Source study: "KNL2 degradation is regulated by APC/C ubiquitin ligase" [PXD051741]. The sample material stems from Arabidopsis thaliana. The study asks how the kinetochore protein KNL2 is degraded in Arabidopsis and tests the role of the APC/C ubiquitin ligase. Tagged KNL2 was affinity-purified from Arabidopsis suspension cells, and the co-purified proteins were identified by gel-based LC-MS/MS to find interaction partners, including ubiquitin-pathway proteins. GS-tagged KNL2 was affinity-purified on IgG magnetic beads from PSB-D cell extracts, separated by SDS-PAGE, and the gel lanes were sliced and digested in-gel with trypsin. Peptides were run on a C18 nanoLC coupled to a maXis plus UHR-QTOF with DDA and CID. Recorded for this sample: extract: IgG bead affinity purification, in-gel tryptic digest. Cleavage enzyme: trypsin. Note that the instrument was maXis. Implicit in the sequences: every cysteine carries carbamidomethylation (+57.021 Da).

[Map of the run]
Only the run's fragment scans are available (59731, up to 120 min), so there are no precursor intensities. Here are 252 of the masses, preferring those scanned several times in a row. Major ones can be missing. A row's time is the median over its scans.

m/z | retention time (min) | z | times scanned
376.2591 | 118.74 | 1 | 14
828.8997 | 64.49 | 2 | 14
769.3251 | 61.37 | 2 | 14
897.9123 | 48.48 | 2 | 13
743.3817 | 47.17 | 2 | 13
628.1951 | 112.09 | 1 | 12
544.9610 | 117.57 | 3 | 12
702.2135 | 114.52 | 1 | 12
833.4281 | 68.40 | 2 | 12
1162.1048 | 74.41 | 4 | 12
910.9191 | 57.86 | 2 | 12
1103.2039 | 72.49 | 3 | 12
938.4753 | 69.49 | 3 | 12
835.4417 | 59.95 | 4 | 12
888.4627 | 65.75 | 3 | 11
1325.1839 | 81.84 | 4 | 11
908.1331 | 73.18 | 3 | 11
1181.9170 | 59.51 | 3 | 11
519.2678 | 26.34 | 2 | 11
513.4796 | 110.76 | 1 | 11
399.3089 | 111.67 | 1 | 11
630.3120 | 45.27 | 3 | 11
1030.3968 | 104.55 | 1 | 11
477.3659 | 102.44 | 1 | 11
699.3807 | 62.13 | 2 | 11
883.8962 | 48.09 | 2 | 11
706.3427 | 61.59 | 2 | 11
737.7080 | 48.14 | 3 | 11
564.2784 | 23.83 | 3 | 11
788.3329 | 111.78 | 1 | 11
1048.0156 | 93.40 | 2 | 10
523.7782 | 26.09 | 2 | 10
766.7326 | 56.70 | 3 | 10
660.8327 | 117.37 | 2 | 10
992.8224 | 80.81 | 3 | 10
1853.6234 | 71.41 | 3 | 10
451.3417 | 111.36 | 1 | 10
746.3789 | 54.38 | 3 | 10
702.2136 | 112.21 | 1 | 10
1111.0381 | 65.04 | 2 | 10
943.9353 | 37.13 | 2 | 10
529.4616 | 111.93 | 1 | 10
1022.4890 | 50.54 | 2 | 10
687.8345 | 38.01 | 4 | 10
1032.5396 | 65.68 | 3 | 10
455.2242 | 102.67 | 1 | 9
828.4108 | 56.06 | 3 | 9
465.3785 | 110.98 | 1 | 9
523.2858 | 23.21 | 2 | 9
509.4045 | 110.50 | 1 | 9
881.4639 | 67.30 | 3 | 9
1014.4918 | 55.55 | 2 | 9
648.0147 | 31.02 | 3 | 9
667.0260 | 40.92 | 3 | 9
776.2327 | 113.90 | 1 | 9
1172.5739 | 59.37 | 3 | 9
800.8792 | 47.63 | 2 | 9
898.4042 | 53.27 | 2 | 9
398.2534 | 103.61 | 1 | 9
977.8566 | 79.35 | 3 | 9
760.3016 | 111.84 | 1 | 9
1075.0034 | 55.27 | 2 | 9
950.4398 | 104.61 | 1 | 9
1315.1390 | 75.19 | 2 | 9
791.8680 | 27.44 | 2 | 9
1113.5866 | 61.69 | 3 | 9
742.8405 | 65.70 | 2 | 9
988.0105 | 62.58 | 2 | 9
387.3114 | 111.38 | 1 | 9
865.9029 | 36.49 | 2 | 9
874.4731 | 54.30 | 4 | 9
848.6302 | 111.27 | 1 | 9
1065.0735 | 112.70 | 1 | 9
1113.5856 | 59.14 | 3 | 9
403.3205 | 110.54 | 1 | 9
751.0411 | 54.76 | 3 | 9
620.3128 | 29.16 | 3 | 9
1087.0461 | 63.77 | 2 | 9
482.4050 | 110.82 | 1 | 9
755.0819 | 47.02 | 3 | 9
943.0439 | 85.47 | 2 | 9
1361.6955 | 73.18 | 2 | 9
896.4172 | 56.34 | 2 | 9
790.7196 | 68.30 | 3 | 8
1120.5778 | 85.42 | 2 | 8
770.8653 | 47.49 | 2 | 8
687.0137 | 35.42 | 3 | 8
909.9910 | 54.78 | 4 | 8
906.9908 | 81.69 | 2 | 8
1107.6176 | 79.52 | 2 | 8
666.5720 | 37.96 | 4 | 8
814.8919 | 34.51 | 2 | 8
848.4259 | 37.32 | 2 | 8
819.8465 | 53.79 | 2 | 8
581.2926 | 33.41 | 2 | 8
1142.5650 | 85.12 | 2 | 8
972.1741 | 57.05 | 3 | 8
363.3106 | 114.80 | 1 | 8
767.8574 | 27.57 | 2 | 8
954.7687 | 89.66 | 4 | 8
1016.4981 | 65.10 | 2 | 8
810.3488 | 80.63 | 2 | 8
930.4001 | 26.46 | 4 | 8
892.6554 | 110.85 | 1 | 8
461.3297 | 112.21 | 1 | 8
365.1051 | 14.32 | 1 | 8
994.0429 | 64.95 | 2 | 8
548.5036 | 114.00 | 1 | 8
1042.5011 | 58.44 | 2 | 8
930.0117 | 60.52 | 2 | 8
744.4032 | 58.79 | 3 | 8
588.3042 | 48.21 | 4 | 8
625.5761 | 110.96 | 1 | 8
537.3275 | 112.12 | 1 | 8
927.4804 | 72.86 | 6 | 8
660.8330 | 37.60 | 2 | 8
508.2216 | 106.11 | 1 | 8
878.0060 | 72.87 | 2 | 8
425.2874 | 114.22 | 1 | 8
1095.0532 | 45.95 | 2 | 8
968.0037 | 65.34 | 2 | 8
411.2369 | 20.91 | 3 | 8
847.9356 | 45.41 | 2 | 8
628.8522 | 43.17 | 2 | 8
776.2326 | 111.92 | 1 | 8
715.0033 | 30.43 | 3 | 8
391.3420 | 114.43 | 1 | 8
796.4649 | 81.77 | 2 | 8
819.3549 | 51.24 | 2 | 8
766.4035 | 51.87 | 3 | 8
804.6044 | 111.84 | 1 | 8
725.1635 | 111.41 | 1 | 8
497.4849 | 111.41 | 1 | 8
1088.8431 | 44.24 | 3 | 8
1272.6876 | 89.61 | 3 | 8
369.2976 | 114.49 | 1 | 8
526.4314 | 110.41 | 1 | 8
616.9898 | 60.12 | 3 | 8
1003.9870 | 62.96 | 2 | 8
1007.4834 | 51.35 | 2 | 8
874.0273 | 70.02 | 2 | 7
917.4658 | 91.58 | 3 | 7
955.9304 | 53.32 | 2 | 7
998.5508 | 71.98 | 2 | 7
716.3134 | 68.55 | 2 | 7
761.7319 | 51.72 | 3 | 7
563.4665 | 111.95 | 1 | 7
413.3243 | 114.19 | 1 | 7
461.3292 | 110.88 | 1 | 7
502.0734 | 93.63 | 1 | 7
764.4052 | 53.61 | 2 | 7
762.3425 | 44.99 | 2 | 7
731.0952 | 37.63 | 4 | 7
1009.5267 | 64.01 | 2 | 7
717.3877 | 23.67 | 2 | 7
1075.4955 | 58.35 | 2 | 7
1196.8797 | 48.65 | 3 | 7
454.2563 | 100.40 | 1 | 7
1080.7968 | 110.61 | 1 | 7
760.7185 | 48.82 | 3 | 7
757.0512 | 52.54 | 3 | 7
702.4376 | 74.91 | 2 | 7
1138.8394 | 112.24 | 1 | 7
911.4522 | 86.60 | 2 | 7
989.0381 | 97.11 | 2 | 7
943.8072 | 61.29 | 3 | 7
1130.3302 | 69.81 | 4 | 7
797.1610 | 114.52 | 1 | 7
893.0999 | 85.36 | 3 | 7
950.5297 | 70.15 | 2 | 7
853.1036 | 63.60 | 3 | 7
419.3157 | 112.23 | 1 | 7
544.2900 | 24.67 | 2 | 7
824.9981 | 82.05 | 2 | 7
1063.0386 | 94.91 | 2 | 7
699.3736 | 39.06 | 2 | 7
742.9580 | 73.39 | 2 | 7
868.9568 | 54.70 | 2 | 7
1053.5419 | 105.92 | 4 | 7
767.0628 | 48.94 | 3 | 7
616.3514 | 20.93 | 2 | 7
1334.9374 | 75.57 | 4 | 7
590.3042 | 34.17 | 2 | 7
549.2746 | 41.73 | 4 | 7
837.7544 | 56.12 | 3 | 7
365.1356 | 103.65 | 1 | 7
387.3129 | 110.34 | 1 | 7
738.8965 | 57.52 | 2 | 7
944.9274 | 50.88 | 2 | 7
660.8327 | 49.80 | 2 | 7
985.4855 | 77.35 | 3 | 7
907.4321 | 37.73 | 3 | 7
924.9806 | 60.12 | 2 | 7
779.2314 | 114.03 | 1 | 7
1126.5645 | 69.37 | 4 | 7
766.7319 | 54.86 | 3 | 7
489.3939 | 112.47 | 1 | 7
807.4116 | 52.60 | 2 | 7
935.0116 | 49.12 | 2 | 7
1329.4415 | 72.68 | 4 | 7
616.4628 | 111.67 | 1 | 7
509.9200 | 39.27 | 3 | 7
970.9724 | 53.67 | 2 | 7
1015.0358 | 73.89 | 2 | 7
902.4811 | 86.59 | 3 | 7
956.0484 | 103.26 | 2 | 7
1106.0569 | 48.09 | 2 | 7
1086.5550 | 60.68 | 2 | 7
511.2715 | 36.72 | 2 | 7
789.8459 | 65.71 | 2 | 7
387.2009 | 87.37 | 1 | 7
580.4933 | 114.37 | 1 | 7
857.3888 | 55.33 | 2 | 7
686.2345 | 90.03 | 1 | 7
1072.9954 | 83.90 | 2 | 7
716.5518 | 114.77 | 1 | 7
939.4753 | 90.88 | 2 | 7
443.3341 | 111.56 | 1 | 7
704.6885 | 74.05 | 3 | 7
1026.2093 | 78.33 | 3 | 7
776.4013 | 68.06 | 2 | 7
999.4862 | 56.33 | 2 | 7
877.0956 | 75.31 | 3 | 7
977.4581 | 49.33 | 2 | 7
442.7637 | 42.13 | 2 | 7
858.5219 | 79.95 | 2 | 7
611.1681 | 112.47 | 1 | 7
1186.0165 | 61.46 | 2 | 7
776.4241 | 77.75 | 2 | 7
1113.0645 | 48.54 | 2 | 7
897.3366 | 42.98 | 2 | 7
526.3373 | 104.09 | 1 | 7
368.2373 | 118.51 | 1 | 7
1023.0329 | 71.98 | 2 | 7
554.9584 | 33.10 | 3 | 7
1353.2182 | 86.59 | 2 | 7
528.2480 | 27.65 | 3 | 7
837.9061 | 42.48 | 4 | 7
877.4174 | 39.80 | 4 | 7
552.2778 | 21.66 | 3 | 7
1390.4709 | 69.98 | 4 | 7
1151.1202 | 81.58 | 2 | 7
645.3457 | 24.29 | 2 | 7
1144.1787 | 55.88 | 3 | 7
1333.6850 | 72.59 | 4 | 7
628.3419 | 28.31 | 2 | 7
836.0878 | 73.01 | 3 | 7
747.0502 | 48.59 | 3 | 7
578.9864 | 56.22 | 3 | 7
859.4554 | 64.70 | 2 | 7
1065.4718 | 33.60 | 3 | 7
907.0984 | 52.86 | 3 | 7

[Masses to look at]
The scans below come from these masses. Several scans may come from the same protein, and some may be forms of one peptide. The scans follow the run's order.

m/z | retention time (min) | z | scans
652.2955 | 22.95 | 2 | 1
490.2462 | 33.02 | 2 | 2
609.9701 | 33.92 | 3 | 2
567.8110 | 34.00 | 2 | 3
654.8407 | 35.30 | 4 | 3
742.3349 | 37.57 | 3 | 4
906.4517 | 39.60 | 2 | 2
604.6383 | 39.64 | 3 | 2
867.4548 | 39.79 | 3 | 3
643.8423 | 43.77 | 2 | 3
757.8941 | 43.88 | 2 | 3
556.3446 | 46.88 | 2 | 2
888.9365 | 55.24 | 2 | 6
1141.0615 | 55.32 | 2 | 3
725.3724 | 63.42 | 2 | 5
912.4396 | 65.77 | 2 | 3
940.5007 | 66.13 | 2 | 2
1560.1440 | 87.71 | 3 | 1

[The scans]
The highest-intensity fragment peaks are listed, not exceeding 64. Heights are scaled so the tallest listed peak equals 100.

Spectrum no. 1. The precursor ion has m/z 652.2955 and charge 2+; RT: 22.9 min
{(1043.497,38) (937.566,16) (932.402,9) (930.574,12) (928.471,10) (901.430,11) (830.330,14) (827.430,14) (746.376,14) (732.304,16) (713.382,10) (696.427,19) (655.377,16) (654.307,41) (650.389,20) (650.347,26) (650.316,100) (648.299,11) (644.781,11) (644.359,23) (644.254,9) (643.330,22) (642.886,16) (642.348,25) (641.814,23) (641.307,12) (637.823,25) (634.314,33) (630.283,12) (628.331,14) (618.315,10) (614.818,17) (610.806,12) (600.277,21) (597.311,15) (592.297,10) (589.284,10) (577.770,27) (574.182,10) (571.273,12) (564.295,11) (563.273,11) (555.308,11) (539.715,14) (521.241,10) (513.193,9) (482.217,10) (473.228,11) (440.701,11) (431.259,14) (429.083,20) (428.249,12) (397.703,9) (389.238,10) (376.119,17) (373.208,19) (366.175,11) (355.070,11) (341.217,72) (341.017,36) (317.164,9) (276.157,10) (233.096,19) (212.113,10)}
Annotated peaks: 233.096: a2, 341.217: y3, 376.119: b3, 555.308: y5, 574.182: b5-NH3, 577.770: y11-H2O 2+, 642.348: y6, 713.382: y7, 827.430: y8, 830.330: b8-H2O, 928.471: y9, 1043.497: y10
Best match: MEDTNASVDPPK [0.99]
Source protein: Nuclear pore complex protein NUP1 (NUP1, Q9CAF4)

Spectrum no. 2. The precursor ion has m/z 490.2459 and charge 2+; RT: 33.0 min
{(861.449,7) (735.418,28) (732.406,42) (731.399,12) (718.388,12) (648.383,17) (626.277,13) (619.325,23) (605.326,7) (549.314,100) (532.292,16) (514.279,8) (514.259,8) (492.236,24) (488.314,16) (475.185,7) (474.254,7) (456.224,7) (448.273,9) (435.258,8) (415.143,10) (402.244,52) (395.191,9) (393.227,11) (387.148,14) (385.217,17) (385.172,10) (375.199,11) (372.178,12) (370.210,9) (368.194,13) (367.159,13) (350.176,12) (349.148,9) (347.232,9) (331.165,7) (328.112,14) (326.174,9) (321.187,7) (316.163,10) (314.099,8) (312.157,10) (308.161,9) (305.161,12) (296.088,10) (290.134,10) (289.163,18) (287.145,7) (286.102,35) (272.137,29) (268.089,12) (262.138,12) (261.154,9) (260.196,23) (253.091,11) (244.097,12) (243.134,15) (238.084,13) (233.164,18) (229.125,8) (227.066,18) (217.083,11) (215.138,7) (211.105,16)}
Annotated peaks: 217.083: a2, 227.066: b2-H2O, 272.137: y2-NH3, 289.163: y2, 314.099: b3-H2O, 385.217: y3-NH3, 402.244: y3, 532.292: y4-NH3, 549.314: y4, 648.383: y5, 718.388: y6-NH3, 735.418: y6
Best match: EDSVFLNR [0.99]
Source protein: Nuclear pore complex protein NUP1 (NUP1, Q9CAF4)

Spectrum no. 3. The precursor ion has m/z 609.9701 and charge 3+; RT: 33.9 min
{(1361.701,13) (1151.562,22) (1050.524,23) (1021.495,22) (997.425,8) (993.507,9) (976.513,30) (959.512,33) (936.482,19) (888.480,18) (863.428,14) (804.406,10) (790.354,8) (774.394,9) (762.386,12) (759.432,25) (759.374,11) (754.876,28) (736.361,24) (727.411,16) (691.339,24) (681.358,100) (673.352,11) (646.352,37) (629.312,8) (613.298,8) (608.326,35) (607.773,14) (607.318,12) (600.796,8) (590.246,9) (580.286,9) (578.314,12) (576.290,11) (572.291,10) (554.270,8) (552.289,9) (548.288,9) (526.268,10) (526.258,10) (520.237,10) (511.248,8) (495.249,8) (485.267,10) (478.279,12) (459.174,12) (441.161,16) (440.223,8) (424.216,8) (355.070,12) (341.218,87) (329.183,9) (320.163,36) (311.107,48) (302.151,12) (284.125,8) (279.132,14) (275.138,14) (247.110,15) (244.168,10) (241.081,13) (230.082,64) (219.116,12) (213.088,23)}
Annotated peaks: 244.168: y2, 302.151: b3-H2O, 320.163: b3, 329.183: int. LTN, 341.218: y3, 478.279: y4, 576.290: y10 2+, 607.318: y5, 681.358: y12 2+, 736.361: y6, 754.876: y13 2+, 936.482: y8, 1050.524: y9, 1151.562: y10, 1361.701: y12
Best match: GVYM[+15.9949]PLTNSLEEHPPK [0.99]
Source protein: Nuclear pore complex protein NUP1 (NUP1, Q9CAF4)

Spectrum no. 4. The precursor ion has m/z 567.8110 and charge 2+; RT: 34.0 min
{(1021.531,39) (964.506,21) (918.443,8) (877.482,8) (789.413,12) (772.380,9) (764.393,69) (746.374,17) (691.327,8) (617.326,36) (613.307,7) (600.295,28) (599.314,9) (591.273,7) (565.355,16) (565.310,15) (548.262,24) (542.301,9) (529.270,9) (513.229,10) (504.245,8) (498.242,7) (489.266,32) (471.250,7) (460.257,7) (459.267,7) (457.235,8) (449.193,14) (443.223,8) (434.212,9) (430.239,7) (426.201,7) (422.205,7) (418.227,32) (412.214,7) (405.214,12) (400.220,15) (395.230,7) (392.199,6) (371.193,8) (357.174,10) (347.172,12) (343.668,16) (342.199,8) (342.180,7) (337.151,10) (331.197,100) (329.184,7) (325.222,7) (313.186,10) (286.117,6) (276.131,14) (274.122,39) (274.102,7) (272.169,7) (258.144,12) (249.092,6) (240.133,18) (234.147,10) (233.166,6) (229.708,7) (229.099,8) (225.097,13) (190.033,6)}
Annotated peaks: 234.147: y2, 240.133: b3-H2O, 258.144: b3, 276.131: int. FQ, 313.186: y3-H2O, 331.197: y3, 347.172: int. FQA, 400.220: y4-H2O, 405.214: int. GSLF, 418.227: y4, 430.239: y8-H2O 2+, 460.257: int. LFQA, 471.250: y5-H2O, 489.266: y5, 599.314: y6-H2O, 600.295: y6-NH3, 617.326: y6, 746.374: y7-H2O, 764.393: y7, 877.482: y8, 964.506: y9, 1021.531: y10
Best match: IGSLFQASPSK [0.99]
Source protein: Nuclear pore complex protein NUP1 (NUP1, Q9CAF4)

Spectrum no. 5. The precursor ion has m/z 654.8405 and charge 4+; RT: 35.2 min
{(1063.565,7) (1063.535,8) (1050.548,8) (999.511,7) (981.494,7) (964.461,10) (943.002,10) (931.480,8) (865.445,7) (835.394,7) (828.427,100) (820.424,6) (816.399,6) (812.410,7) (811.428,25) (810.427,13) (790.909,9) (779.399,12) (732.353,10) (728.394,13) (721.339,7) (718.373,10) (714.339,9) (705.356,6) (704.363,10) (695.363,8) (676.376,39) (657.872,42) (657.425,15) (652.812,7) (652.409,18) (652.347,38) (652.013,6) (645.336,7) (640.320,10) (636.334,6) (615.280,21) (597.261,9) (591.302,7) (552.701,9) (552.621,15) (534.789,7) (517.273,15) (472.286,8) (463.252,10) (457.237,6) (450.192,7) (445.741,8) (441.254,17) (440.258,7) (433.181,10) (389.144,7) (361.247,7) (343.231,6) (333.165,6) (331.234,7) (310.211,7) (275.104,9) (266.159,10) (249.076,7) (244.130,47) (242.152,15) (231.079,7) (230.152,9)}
Annotated peaks: 433.181: b4, 472.286: y4, 517.273: y9 2+, 552.621: y15 3+, 615.280: b6-H2O, 676.376: y6, 704.363: a7, 714.339: b7-H2O, 732.353: b7, 811.428: y22 3+, 828.427: y15 2+, 943.002: y17 2+, 999.511: b19 2+
Best match: SPTM[+15.9949]SLVTKPSGQRPLEN[+0.9840]GFVTPR [0.45]
Source protein: Nuclear pore complex protein NUP1 (NUP1, Q9CAF4), if the peptide is right

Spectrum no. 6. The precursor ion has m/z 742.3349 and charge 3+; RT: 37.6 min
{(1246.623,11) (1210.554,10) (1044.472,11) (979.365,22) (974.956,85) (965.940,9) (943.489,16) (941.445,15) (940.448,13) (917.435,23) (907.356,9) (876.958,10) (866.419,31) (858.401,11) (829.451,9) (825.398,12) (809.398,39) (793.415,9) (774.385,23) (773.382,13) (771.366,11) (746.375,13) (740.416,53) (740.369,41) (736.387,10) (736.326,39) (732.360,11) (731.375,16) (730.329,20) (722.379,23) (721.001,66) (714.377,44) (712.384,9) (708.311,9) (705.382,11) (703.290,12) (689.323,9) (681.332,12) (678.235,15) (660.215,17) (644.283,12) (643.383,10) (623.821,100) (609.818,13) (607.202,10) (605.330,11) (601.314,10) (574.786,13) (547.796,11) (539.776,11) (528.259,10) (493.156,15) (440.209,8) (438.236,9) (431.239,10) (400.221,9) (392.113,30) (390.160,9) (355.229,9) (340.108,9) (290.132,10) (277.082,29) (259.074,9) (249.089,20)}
Annotated peaks: 249.089: a2, 259.074: b2-H2O, 277.082: b2, 392.113: b3, 438.236: int. DPPK, 493.156: b4, 607.202: b5, 623.821: y11 2+, 678.235: b6, 681.332: y12 2+, 721.001: precursor-CH4SO 3+, 736.326: precursor-H2O 3+, 774.385: y14 2+, 809.398: y7, 858.401: y16-NH3 2+, 917.435: y17 2+, 965.940: y18-H2O 2+, 974.956: y18 2+, 979.365: b9, 1246.623: y11
Best match: M[+15.9949]EDTNASVDPPKDGFTDLEK [0.90]
Source protein: Nuclear pore complex protein NUP1 (NUP1, Q9CAF4)

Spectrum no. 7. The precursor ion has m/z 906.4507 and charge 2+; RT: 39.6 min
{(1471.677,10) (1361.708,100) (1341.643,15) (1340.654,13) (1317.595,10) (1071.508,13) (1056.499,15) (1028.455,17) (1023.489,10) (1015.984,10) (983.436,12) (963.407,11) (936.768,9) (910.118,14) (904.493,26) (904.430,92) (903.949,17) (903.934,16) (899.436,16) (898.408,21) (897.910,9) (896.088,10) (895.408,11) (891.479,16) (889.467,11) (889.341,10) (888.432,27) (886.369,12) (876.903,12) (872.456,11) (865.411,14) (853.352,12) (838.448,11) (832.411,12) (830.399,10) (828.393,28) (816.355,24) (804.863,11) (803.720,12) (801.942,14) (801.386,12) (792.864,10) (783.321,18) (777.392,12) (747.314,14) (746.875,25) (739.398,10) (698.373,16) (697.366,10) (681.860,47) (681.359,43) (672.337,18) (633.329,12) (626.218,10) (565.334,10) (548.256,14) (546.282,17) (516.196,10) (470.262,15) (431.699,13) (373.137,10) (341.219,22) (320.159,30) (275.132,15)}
Against scan 3, the neutral mass is about 16.00 Da lighter. Shared peaks include that scan's b3, y3, y12 and y12 2+. Shifted by that mass, divided by the ion's charge: that scan's y13 2+ to 746.875.
Annotated peaks: 320.159: b3, 341.219: y3, 548.256: b5, 681.359: y12 2+, 681.860: y12 2+ M+1, 746.875: y13 2+, 828.393: y14 2+, 832.411: y7-NH3, 1317.595: b12-NH3, 1361.708: y12, 1471.677: b13
Best match: GVYMPLTNSLEEHPPK [0.90]
Source protein: Nuclear pore complex protein NUP1 (NUP1, Q9CAF4)

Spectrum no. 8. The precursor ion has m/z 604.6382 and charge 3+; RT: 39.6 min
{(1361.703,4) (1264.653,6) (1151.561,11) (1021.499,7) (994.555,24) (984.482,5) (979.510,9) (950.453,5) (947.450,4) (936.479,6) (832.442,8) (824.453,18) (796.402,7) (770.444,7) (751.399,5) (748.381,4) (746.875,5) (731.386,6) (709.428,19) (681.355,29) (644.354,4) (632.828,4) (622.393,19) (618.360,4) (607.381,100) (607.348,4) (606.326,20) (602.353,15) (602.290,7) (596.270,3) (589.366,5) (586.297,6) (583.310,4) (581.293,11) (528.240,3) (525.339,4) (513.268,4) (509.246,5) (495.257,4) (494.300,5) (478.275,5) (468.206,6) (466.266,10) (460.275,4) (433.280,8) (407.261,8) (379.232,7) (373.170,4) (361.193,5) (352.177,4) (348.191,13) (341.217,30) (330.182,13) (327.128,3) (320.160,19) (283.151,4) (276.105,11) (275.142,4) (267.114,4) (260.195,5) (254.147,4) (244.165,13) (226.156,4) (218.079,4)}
Same neutral mass as scan 7, in a different charge state and at about the same time. Recurring here: that scan's b3, y3, y12, y12 2+ and y13 2+.
Annotated peaks: 226.156: y2-H2O, 244.165: y2, 320.160: b3, 341.217: y3, 478.275: y4, 513.268: int. PLTNS, 632.828: y11 2+, 681.355: y12 2+, 746.875: y13 2+, 936.479: y8, 1151.561: y10, 1264.653: y11, 1361.703: y12
Best match: GVYMPLTNSLEEHPPK [0.99]
Source protein: Nuclear pore complex protein NUP1 (NUP1, Q9CAF4)

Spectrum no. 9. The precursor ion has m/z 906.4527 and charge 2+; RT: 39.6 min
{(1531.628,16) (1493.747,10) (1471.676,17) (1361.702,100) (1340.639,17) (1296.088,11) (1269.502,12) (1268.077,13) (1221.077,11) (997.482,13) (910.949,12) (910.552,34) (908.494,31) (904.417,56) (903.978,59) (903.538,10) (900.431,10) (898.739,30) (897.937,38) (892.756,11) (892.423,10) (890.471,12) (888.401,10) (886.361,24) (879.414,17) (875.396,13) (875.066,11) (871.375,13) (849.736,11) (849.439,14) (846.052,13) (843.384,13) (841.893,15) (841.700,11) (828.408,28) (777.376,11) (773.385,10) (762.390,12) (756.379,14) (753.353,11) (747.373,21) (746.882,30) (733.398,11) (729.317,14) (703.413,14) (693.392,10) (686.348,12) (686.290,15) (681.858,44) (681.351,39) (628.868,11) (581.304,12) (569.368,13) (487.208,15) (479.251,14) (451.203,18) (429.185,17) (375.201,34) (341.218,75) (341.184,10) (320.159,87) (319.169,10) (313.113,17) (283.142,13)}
The same neutral mass as scan 8, at another charge and at about the same time. Shared peaks include that scan's b3, y3, y12, y12 2+ and y13 2+.
Annotated peaks: 320.159: b3, 341.218: y3, 451.203: b4, 681.351: y12 2+, 681.858: y12 2+ M+1, 746.882: y13 2+, 762.390: b7, 828.408: y14 2+, 849.439: y7, 897.937: precursor-NH3 2+, 1361.702: y12, 1471.676: b13
Best match: GVYMPLTNSLEEHPPK [0.90]
Source protein: Nuclear pore complex protein NUP1 (NUP1, Q9CAF4)

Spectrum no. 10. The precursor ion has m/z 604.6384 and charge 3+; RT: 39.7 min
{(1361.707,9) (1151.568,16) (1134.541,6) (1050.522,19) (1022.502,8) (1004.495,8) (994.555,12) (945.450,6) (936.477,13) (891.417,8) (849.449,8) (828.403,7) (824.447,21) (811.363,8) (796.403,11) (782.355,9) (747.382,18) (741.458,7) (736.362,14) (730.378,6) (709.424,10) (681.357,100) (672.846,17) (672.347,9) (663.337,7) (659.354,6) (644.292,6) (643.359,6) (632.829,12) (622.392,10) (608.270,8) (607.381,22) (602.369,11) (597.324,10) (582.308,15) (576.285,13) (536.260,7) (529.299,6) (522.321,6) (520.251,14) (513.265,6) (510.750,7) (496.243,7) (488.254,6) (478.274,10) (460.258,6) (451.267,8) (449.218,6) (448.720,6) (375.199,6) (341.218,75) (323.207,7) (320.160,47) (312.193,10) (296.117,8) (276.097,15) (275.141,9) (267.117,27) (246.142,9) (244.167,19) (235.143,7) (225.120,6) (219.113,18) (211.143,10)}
The same precursor as scan 8 and at about the same time. Shared peaks include that scan's y2, y3, y4, y8, y10, y11 2+, y12 and y12 2+.
Annotated peaks: 211.143: int. PL, 244.167: y2, 312.193: int. PLT, 320.160: b3, 323.207: y3-H2O, 341.218: y3, 478.274: y4, 513.265: int. PLTNS, 576.285: y10 2+, 632.829: y11 2+, 672.347: y12-H2O 2+, 672.846: y12-NH3 2+, 681.357: y12 2+, 736.362: y6, 828.403: y14 2+, 849.449: y7, 936.477: y8, 945.450: b9-H2O, 1050.522: y9, 1134.541: y10-NH3, 1151.568: y10, 1361.707: y12
Best match: GVYMPLTNSLEEHPPK [0.99]
Source protein: Nuclear pore complex protein NUP1 (NUP1, Q9CAF4)

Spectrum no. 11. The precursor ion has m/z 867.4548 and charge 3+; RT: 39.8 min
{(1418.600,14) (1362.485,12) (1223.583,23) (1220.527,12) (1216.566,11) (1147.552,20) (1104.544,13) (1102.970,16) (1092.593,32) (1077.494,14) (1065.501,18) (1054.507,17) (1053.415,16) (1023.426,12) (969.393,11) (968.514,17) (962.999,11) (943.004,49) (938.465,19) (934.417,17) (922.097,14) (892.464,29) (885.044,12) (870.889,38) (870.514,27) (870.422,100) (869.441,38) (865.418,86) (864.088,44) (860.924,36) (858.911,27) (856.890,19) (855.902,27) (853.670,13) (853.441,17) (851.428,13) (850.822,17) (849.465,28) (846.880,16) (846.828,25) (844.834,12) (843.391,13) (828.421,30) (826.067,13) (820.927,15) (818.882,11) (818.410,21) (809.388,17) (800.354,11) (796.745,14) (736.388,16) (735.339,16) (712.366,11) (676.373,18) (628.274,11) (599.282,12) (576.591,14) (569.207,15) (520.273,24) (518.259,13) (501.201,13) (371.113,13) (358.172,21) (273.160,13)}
Annotated peaks: 599.282: b6-H2O, 676.373: y6, 736.388: y13 2+, 828.421: y15 2+, 892.464: y16 2+, 943.004: y17 2+, 962.999: b18 2+, 1092.593: y20 2+
Best match: SPTMSLVTKPSGQRPLEN[+0.9840]GFVTPR [0.85]
Source protein: Nuclear pore complex protein NUP1 (NUP1, Q9CAF4)

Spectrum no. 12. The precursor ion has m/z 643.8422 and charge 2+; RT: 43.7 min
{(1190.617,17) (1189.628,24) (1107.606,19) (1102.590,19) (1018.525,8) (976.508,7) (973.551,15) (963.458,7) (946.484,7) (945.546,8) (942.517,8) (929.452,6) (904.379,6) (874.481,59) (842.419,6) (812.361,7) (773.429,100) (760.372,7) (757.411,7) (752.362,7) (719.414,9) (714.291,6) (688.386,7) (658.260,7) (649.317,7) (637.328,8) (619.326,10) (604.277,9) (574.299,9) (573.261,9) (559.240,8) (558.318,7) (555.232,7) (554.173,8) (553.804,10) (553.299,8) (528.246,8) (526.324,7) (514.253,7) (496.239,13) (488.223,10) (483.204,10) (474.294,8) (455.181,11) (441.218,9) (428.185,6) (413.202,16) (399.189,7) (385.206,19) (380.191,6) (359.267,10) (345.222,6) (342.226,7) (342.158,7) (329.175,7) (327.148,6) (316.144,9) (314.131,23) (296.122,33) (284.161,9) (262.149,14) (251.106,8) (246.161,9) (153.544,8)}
Annotated peaks: 296.122: b3-H2O, 314.131: b3, 345.222: y3, 385.206: a4, 413.202: b4, 496.239: b5-H2O, 514.253: b5, 773.429: y7, 874.481: y8, 973.551: y9, 1102.590: y10, 1189.628: y11
Best match: PSEVTPSMLGLR [0.99]
Source protein: Nuclear pore complex protein NUP1 (NUP1, Q9CAF4)

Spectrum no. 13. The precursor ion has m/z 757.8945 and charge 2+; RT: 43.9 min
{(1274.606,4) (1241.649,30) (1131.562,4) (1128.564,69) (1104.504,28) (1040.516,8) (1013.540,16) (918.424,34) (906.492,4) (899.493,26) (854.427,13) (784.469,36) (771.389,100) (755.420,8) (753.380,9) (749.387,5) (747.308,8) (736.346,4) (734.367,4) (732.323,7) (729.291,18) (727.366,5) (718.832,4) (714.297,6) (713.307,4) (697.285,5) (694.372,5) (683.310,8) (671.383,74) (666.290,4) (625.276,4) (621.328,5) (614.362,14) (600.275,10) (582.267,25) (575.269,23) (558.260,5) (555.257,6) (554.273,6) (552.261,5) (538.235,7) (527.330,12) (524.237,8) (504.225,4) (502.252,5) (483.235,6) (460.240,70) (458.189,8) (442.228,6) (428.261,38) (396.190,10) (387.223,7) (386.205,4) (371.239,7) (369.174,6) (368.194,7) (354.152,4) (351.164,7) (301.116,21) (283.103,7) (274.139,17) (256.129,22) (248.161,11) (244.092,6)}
Annotated peaks: 256.129: b3-H2O, 274.139: b3, 371.239: y3, 387.223: b4, 428.261: y4, 442.228: int. VLDN, 458.189: int. LDND, 502.252: b5, 527.330: y5, 614.362: y6, 621.328: y12 2+, 671.383: y7, 713.307: b7-H2O, 714.297: b7-NH3, 749.387: precursor-NH3 2+, 784.469: y8, 899.493: y9, 1013.540: y10, 1128.564: y11, 1241.649: y12
Best match: SSVLDNDIGSVGPVR [0.99]
Source protein: Nuclear pore complex protein NUP1 (NUP1, Q9CAF4)

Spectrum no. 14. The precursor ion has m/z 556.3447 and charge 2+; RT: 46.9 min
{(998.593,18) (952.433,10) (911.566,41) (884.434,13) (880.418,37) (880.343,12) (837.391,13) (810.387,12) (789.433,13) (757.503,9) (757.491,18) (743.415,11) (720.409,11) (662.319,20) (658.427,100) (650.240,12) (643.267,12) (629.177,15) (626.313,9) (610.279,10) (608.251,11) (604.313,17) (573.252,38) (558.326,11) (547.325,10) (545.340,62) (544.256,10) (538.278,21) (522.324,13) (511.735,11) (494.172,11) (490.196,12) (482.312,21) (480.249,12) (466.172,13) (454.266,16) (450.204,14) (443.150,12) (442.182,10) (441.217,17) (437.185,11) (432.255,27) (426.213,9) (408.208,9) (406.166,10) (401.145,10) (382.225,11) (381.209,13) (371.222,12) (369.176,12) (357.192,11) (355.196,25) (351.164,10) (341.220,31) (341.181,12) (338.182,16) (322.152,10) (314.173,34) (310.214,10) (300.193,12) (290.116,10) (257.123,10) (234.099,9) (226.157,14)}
Annotated peaks: 310.214: int. PVL, 341.181: int. SGPV, 355.196: b4, 432.255: y4, 454.266: b5, 545.340: y5, 658.427: y6, 757.491: y7, 911.566: y9, 998.593: y10
Best match: LSGPVLILGSR [0.99]
Source protein: hypothetical protein (AT9943_LOCUS22015, A0A7G2FFM4)

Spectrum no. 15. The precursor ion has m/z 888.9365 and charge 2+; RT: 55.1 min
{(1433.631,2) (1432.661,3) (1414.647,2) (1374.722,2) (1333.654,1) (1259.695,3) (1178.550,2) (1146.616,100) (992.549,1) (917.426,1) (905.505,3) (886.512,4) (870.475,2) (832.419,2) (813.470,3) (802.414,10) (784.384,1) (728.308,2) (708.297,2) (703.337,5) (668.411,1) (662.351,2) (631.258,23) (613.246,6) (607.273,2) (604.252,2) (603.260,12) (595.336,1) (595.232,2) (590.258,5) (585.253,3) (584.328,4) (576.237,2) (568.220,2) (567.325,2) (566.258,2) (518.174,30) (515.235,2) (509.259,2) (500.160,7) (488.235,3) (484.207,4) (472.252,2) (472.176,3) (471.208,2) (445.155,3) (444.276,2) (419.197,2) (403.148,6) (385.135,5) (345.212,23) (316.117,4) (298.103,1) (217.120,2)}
Annotated peaks: 345.212: y3, 385.135: b4-H2O, 403.148: b4, 444.276: y4, 500.160: b5-H2O, 518.174: b5, 590.258: int. PGSSFN, 603.260: a6, 613.246: b6-H2O, 631.258: b6, 728.308: b7, 905.505: y8, 992.549: y9, 1146.616: y11, 1259.695: y12, 1374.722: y13, 1414.647: b14-H2O, 1432.661: b14
Best match: DSAEDIPGSSFNLVPTK [0.99]
Source protein: Nuclear pore complex protein NUP1 (NUP1, Q9CAF4)

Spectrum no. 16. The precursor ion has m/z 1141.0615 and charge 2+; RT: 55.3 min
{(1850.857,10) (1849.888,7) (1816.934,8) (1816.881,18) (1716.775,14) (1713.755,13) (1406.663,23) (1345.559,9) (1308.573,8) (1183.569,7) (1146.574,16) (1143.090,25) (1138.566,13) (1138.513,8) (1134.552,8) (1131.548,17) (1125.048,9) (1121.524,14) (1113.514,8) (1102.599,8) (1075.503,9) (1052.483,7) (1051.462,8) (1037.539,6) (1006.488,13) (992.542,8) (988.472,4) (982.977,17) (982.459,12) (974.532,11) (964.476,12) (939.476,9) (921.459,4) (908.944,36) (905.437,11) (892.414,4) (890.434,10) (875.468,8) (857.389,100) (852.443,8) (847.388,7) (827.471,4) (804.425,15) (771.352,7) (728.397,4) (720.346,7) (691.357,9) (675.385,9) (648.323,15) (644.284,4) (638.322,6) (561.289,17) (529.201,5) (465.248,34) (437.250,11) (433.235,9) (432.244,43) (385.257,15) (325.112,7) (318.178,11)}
Annotated peaks: 318.178: b3, 432.244: y4, 465.248: b4, 561.289: y5, 648.323: y6, 675.385: b6, 804.425: b7, 875.468: b8, 908.944: y17 2+, 974.532: b9, 982.459: y18 2+, 1051.462: y10, 1102.599: b10, 1406.663: y13, 1816.881: y17, 1849.888: b17
Best match: FVAFPIEAVQQSNMASEPTSK [0.99]
Source protein: Nuclear pore complex protein NUP1 (NUP1, Q9CAF4)

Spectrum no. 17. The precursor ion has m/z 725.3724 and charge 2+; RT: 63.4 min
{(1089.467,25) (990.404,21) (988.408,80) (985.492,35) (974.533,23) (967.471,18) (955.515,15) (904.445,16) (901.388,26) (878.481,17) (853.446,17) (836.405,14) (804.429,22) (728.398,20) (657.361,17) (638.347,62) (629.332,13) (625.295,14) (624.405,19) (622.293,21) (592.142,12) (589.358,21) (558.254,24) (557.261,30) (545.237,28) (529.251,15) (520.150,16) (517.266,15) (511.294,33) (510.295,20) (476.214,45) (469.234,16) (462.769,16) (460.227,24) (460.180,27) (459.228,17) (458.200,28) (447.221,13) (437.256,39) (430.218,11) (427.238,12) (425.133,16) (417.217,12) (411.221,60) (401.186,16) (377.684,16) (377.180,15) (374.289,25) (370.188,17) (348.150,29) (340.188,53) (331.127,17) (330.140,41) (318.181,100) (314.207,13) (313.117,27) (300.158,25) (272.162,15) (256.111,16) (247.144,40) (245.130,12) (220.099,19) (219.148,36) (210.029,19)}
Compared with scan 16, the neutral mass is about 831.38 Da lighter. Shared peaks include scan 16's b3, b7 and b9. Moved by the same mass: that scan's y17 to 985.492 (y9 here).
Annotated peaks: 219.148: a2, 247.144: b2, 318.181: b3, 330.140: y3-H2O, 331.127: y3-NH3, 340.188: int. PIE, 348.150: y3, 411.221: int. PIEA, 458.200: y4-H2O, 476.214: y4, 510.295: int. PIEAV, 557.261: y5-H2O, 558.254: y5-NH3, 638.347: int. PIEAVQ, 804.429: b7, 967.471: y9-H2O, 974.533: b9, 985.492: y9
Best match: FVAFPIEAVQQSN [0.99]
Source protein: Nuclear pore complex protein NUP1 (NUP1, Q9CAF4)

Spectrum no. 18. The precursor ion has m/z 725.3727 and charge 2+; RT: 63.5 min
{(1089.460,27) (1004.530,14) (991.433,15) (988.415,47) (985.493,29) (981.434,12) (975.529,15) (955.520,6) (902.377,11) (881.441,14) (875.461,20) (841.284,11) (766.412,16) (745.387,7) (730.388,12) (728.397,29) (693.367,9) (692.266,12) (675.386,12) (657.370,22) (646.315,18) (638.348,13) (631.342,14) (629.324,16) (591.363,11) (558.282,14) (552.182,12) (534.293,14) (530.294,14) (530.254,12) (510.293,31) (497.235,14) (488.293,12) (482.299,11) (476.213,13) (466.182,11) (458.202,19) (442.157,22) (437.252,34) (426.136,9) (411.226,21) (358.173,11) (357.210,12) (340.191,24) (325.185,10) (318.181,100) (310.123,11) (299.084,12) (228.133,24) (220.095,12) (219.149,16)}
Same precursor as scan 17 and at about the same time. Recurring here: that scan's b3, y4 and y9.
Annotated peaks: 219.149: a2, 220.095: y2, 318.181: b3, 411.226: int. PIEA, 458.202: y4-H2O, 476.213: y4, 510.293: int. PIEAV, 638.348: int. PIEAVQ, 646.315: y6, 657.370: b6-H2O, 675.386: b6, 875.461: b8, 985.493: y9
Best match: FVAFPIEAVQQSN [0.99]
Source protein: Nuclear pore complex protein NUP1 (NUP1, Q9CAF4)

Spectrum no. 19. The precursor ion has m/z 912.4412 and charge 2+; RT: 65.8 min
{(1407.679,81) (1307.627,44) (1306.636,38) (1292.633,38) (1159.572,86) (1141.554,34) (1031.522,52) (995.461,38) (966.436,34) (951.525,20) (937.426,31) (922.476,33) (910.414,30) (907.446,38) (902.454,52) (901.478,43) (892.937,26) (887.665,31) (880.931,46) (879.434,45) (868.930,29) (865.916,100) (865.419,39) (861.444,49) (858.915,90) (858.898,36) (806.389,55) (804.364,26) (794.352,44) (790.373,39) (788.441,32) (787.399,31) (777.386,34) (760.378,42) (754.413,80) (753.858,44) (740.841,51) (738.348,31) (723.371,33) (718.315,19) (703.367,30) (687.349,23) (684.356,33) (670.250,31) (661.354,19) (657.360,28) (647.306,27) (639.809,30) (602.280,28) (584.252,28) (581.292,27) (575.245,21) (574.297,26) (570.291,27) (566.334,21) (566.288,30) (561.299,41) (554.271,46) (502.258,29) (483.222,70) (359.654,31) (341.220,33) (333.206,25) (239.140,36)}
Annotated peaks: 647.306: b6-H2O, 657.360: y5, 754.413: y6, 794.352: b7, 901.478: y7, 1141.554: y9-H2O, 1159.572: y9, 1306.636: y10, 1407.679: y11
Best match: ESTVTFEEFPYFLSK [0.99]
Source protein: hypothetical protein (AT9943_LOCUS22015, A0A7G2FFM4)

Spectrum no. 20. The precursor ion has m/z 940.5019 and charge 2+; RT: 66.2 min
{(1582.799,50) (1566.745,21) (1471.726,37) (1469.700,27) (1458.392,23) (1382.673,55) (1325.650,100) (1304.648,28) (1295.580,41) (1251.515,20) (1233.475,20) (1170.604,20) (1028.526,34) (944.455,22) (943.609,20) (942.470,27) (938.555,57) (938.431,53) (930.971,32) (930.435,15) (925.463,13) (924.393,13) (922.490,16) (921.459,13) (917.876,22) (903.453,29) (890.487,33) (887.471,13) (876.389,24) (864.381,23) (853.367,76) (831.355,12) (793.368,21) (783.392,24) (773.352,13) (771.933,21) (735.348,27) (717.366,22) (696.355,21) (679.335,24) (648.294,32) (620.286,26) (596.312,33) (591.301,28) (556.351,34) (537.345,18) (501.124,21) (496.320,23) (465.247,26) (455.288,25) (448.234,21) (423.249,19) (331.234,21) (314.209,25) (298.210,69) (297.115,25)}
Annotated peaks: 298.210: b3, 314.209: y3-NH3, 331.234: y3, 537.345: b6-H2O, 735.348: y13 2+, 783.392: y14-NH3 2+, 1028.526: y8, 1325.650: y11, 1382.673: y12, 1469.700: y13, 1582.799: y14
Best match: AILLSGPAEFYQQMLAK [0.90]
Source protein: hypothetical protein (AT9943_LOCUS22015, A0A7G2FFM4)

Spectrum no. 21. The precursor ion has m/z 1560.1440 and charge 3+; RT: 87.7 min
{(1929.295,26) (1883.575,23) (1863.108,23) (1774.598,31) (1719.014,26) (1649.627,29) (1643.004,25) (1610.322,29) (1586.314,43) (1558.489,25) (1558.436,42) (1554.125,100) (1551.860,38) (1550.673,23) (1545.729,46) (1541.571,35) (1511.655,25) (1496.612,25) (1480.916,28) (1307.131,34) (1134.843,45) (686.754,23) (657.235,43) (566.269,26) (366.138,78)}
Annotated peaks: -
Best match: no confident match

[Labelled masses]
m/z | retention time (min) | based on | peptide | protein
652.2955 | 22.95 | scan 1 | MEDTNASVDPPK | NUP1
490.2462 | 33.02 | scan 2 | EDSVFLNR | NUP1
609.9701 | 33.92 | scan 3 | GVYM[+15.9949]PLTNSLEEHPPK | NUP1
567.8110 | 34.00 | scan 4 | IGSLFQASPSK | NUP1
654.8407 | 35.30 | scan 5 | SPTM[+15.9949]SLVTKPSGQRPLEN[+0.9840]GFVTPR (only a guess) | NUP1, if the peptide is right
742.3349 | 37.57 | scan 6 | M[+15.9949]EDTNASVDPPKDGFTDLEK | NUP1
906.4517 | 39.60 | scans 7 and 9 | GVYMPLTNSLEEHPPK | NUP1
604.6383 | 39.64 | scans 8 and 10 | GVYMPLTNSLEEHPPK | NUP1
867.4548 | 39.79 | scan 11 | SPTMSLVTKPSGQRPLEN[+0.9840]GFVTPR | NUP1
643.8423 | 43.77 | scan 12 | PSEVTPSMLGLR | NUP1
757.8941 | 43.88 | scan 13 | SSVLDNDIGSVGPVR | NUP1
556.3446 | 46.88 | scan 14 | LSGPVLILGSR | hypothetical protein (A0A7G2FFM4)
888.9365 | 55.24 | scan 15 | DSAEDIPGSSFNLVPTK | NUP1
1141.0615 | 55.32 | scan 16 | FVAFPIEAVQQSNMASEPTSK | NUP1
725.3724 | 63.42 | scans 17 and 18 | FVAFPIEAVQQSN | NUP1
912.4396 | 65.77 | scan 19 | ESTVTFEEFPYFLSK | hypothetical protein (A0A7G2FFM4)
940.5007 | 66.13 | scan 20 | AILLSGPAEFYQQMLAK | hypothetical protein (A0A7G2FFM4)
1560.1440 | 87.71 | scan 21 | unknown | -

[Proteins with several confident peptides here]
- Scans 1, 2, 3, 4, 6, 7, 8, 9, 10, 11, 12, 13, 15, 16, 17 and 18: 11 peptides of Nuclear pore complex protein NUP1 (NUP1, Q9CAF4). These scans cover residues 131-150, 242-253, 259-266, 273-296, 320-330, 351-365, 403-419, 525-540 and 624-644 of its 1309 residues. Scan 5 may belong here too.
- Scans 14, 19 and 20: 3 peptides of hypothetical protein (AT9943_LOCUS22015, A0A7G2FFM4). These scans cover residues 59-73, 105-121 and 279-289 of its 983 residues.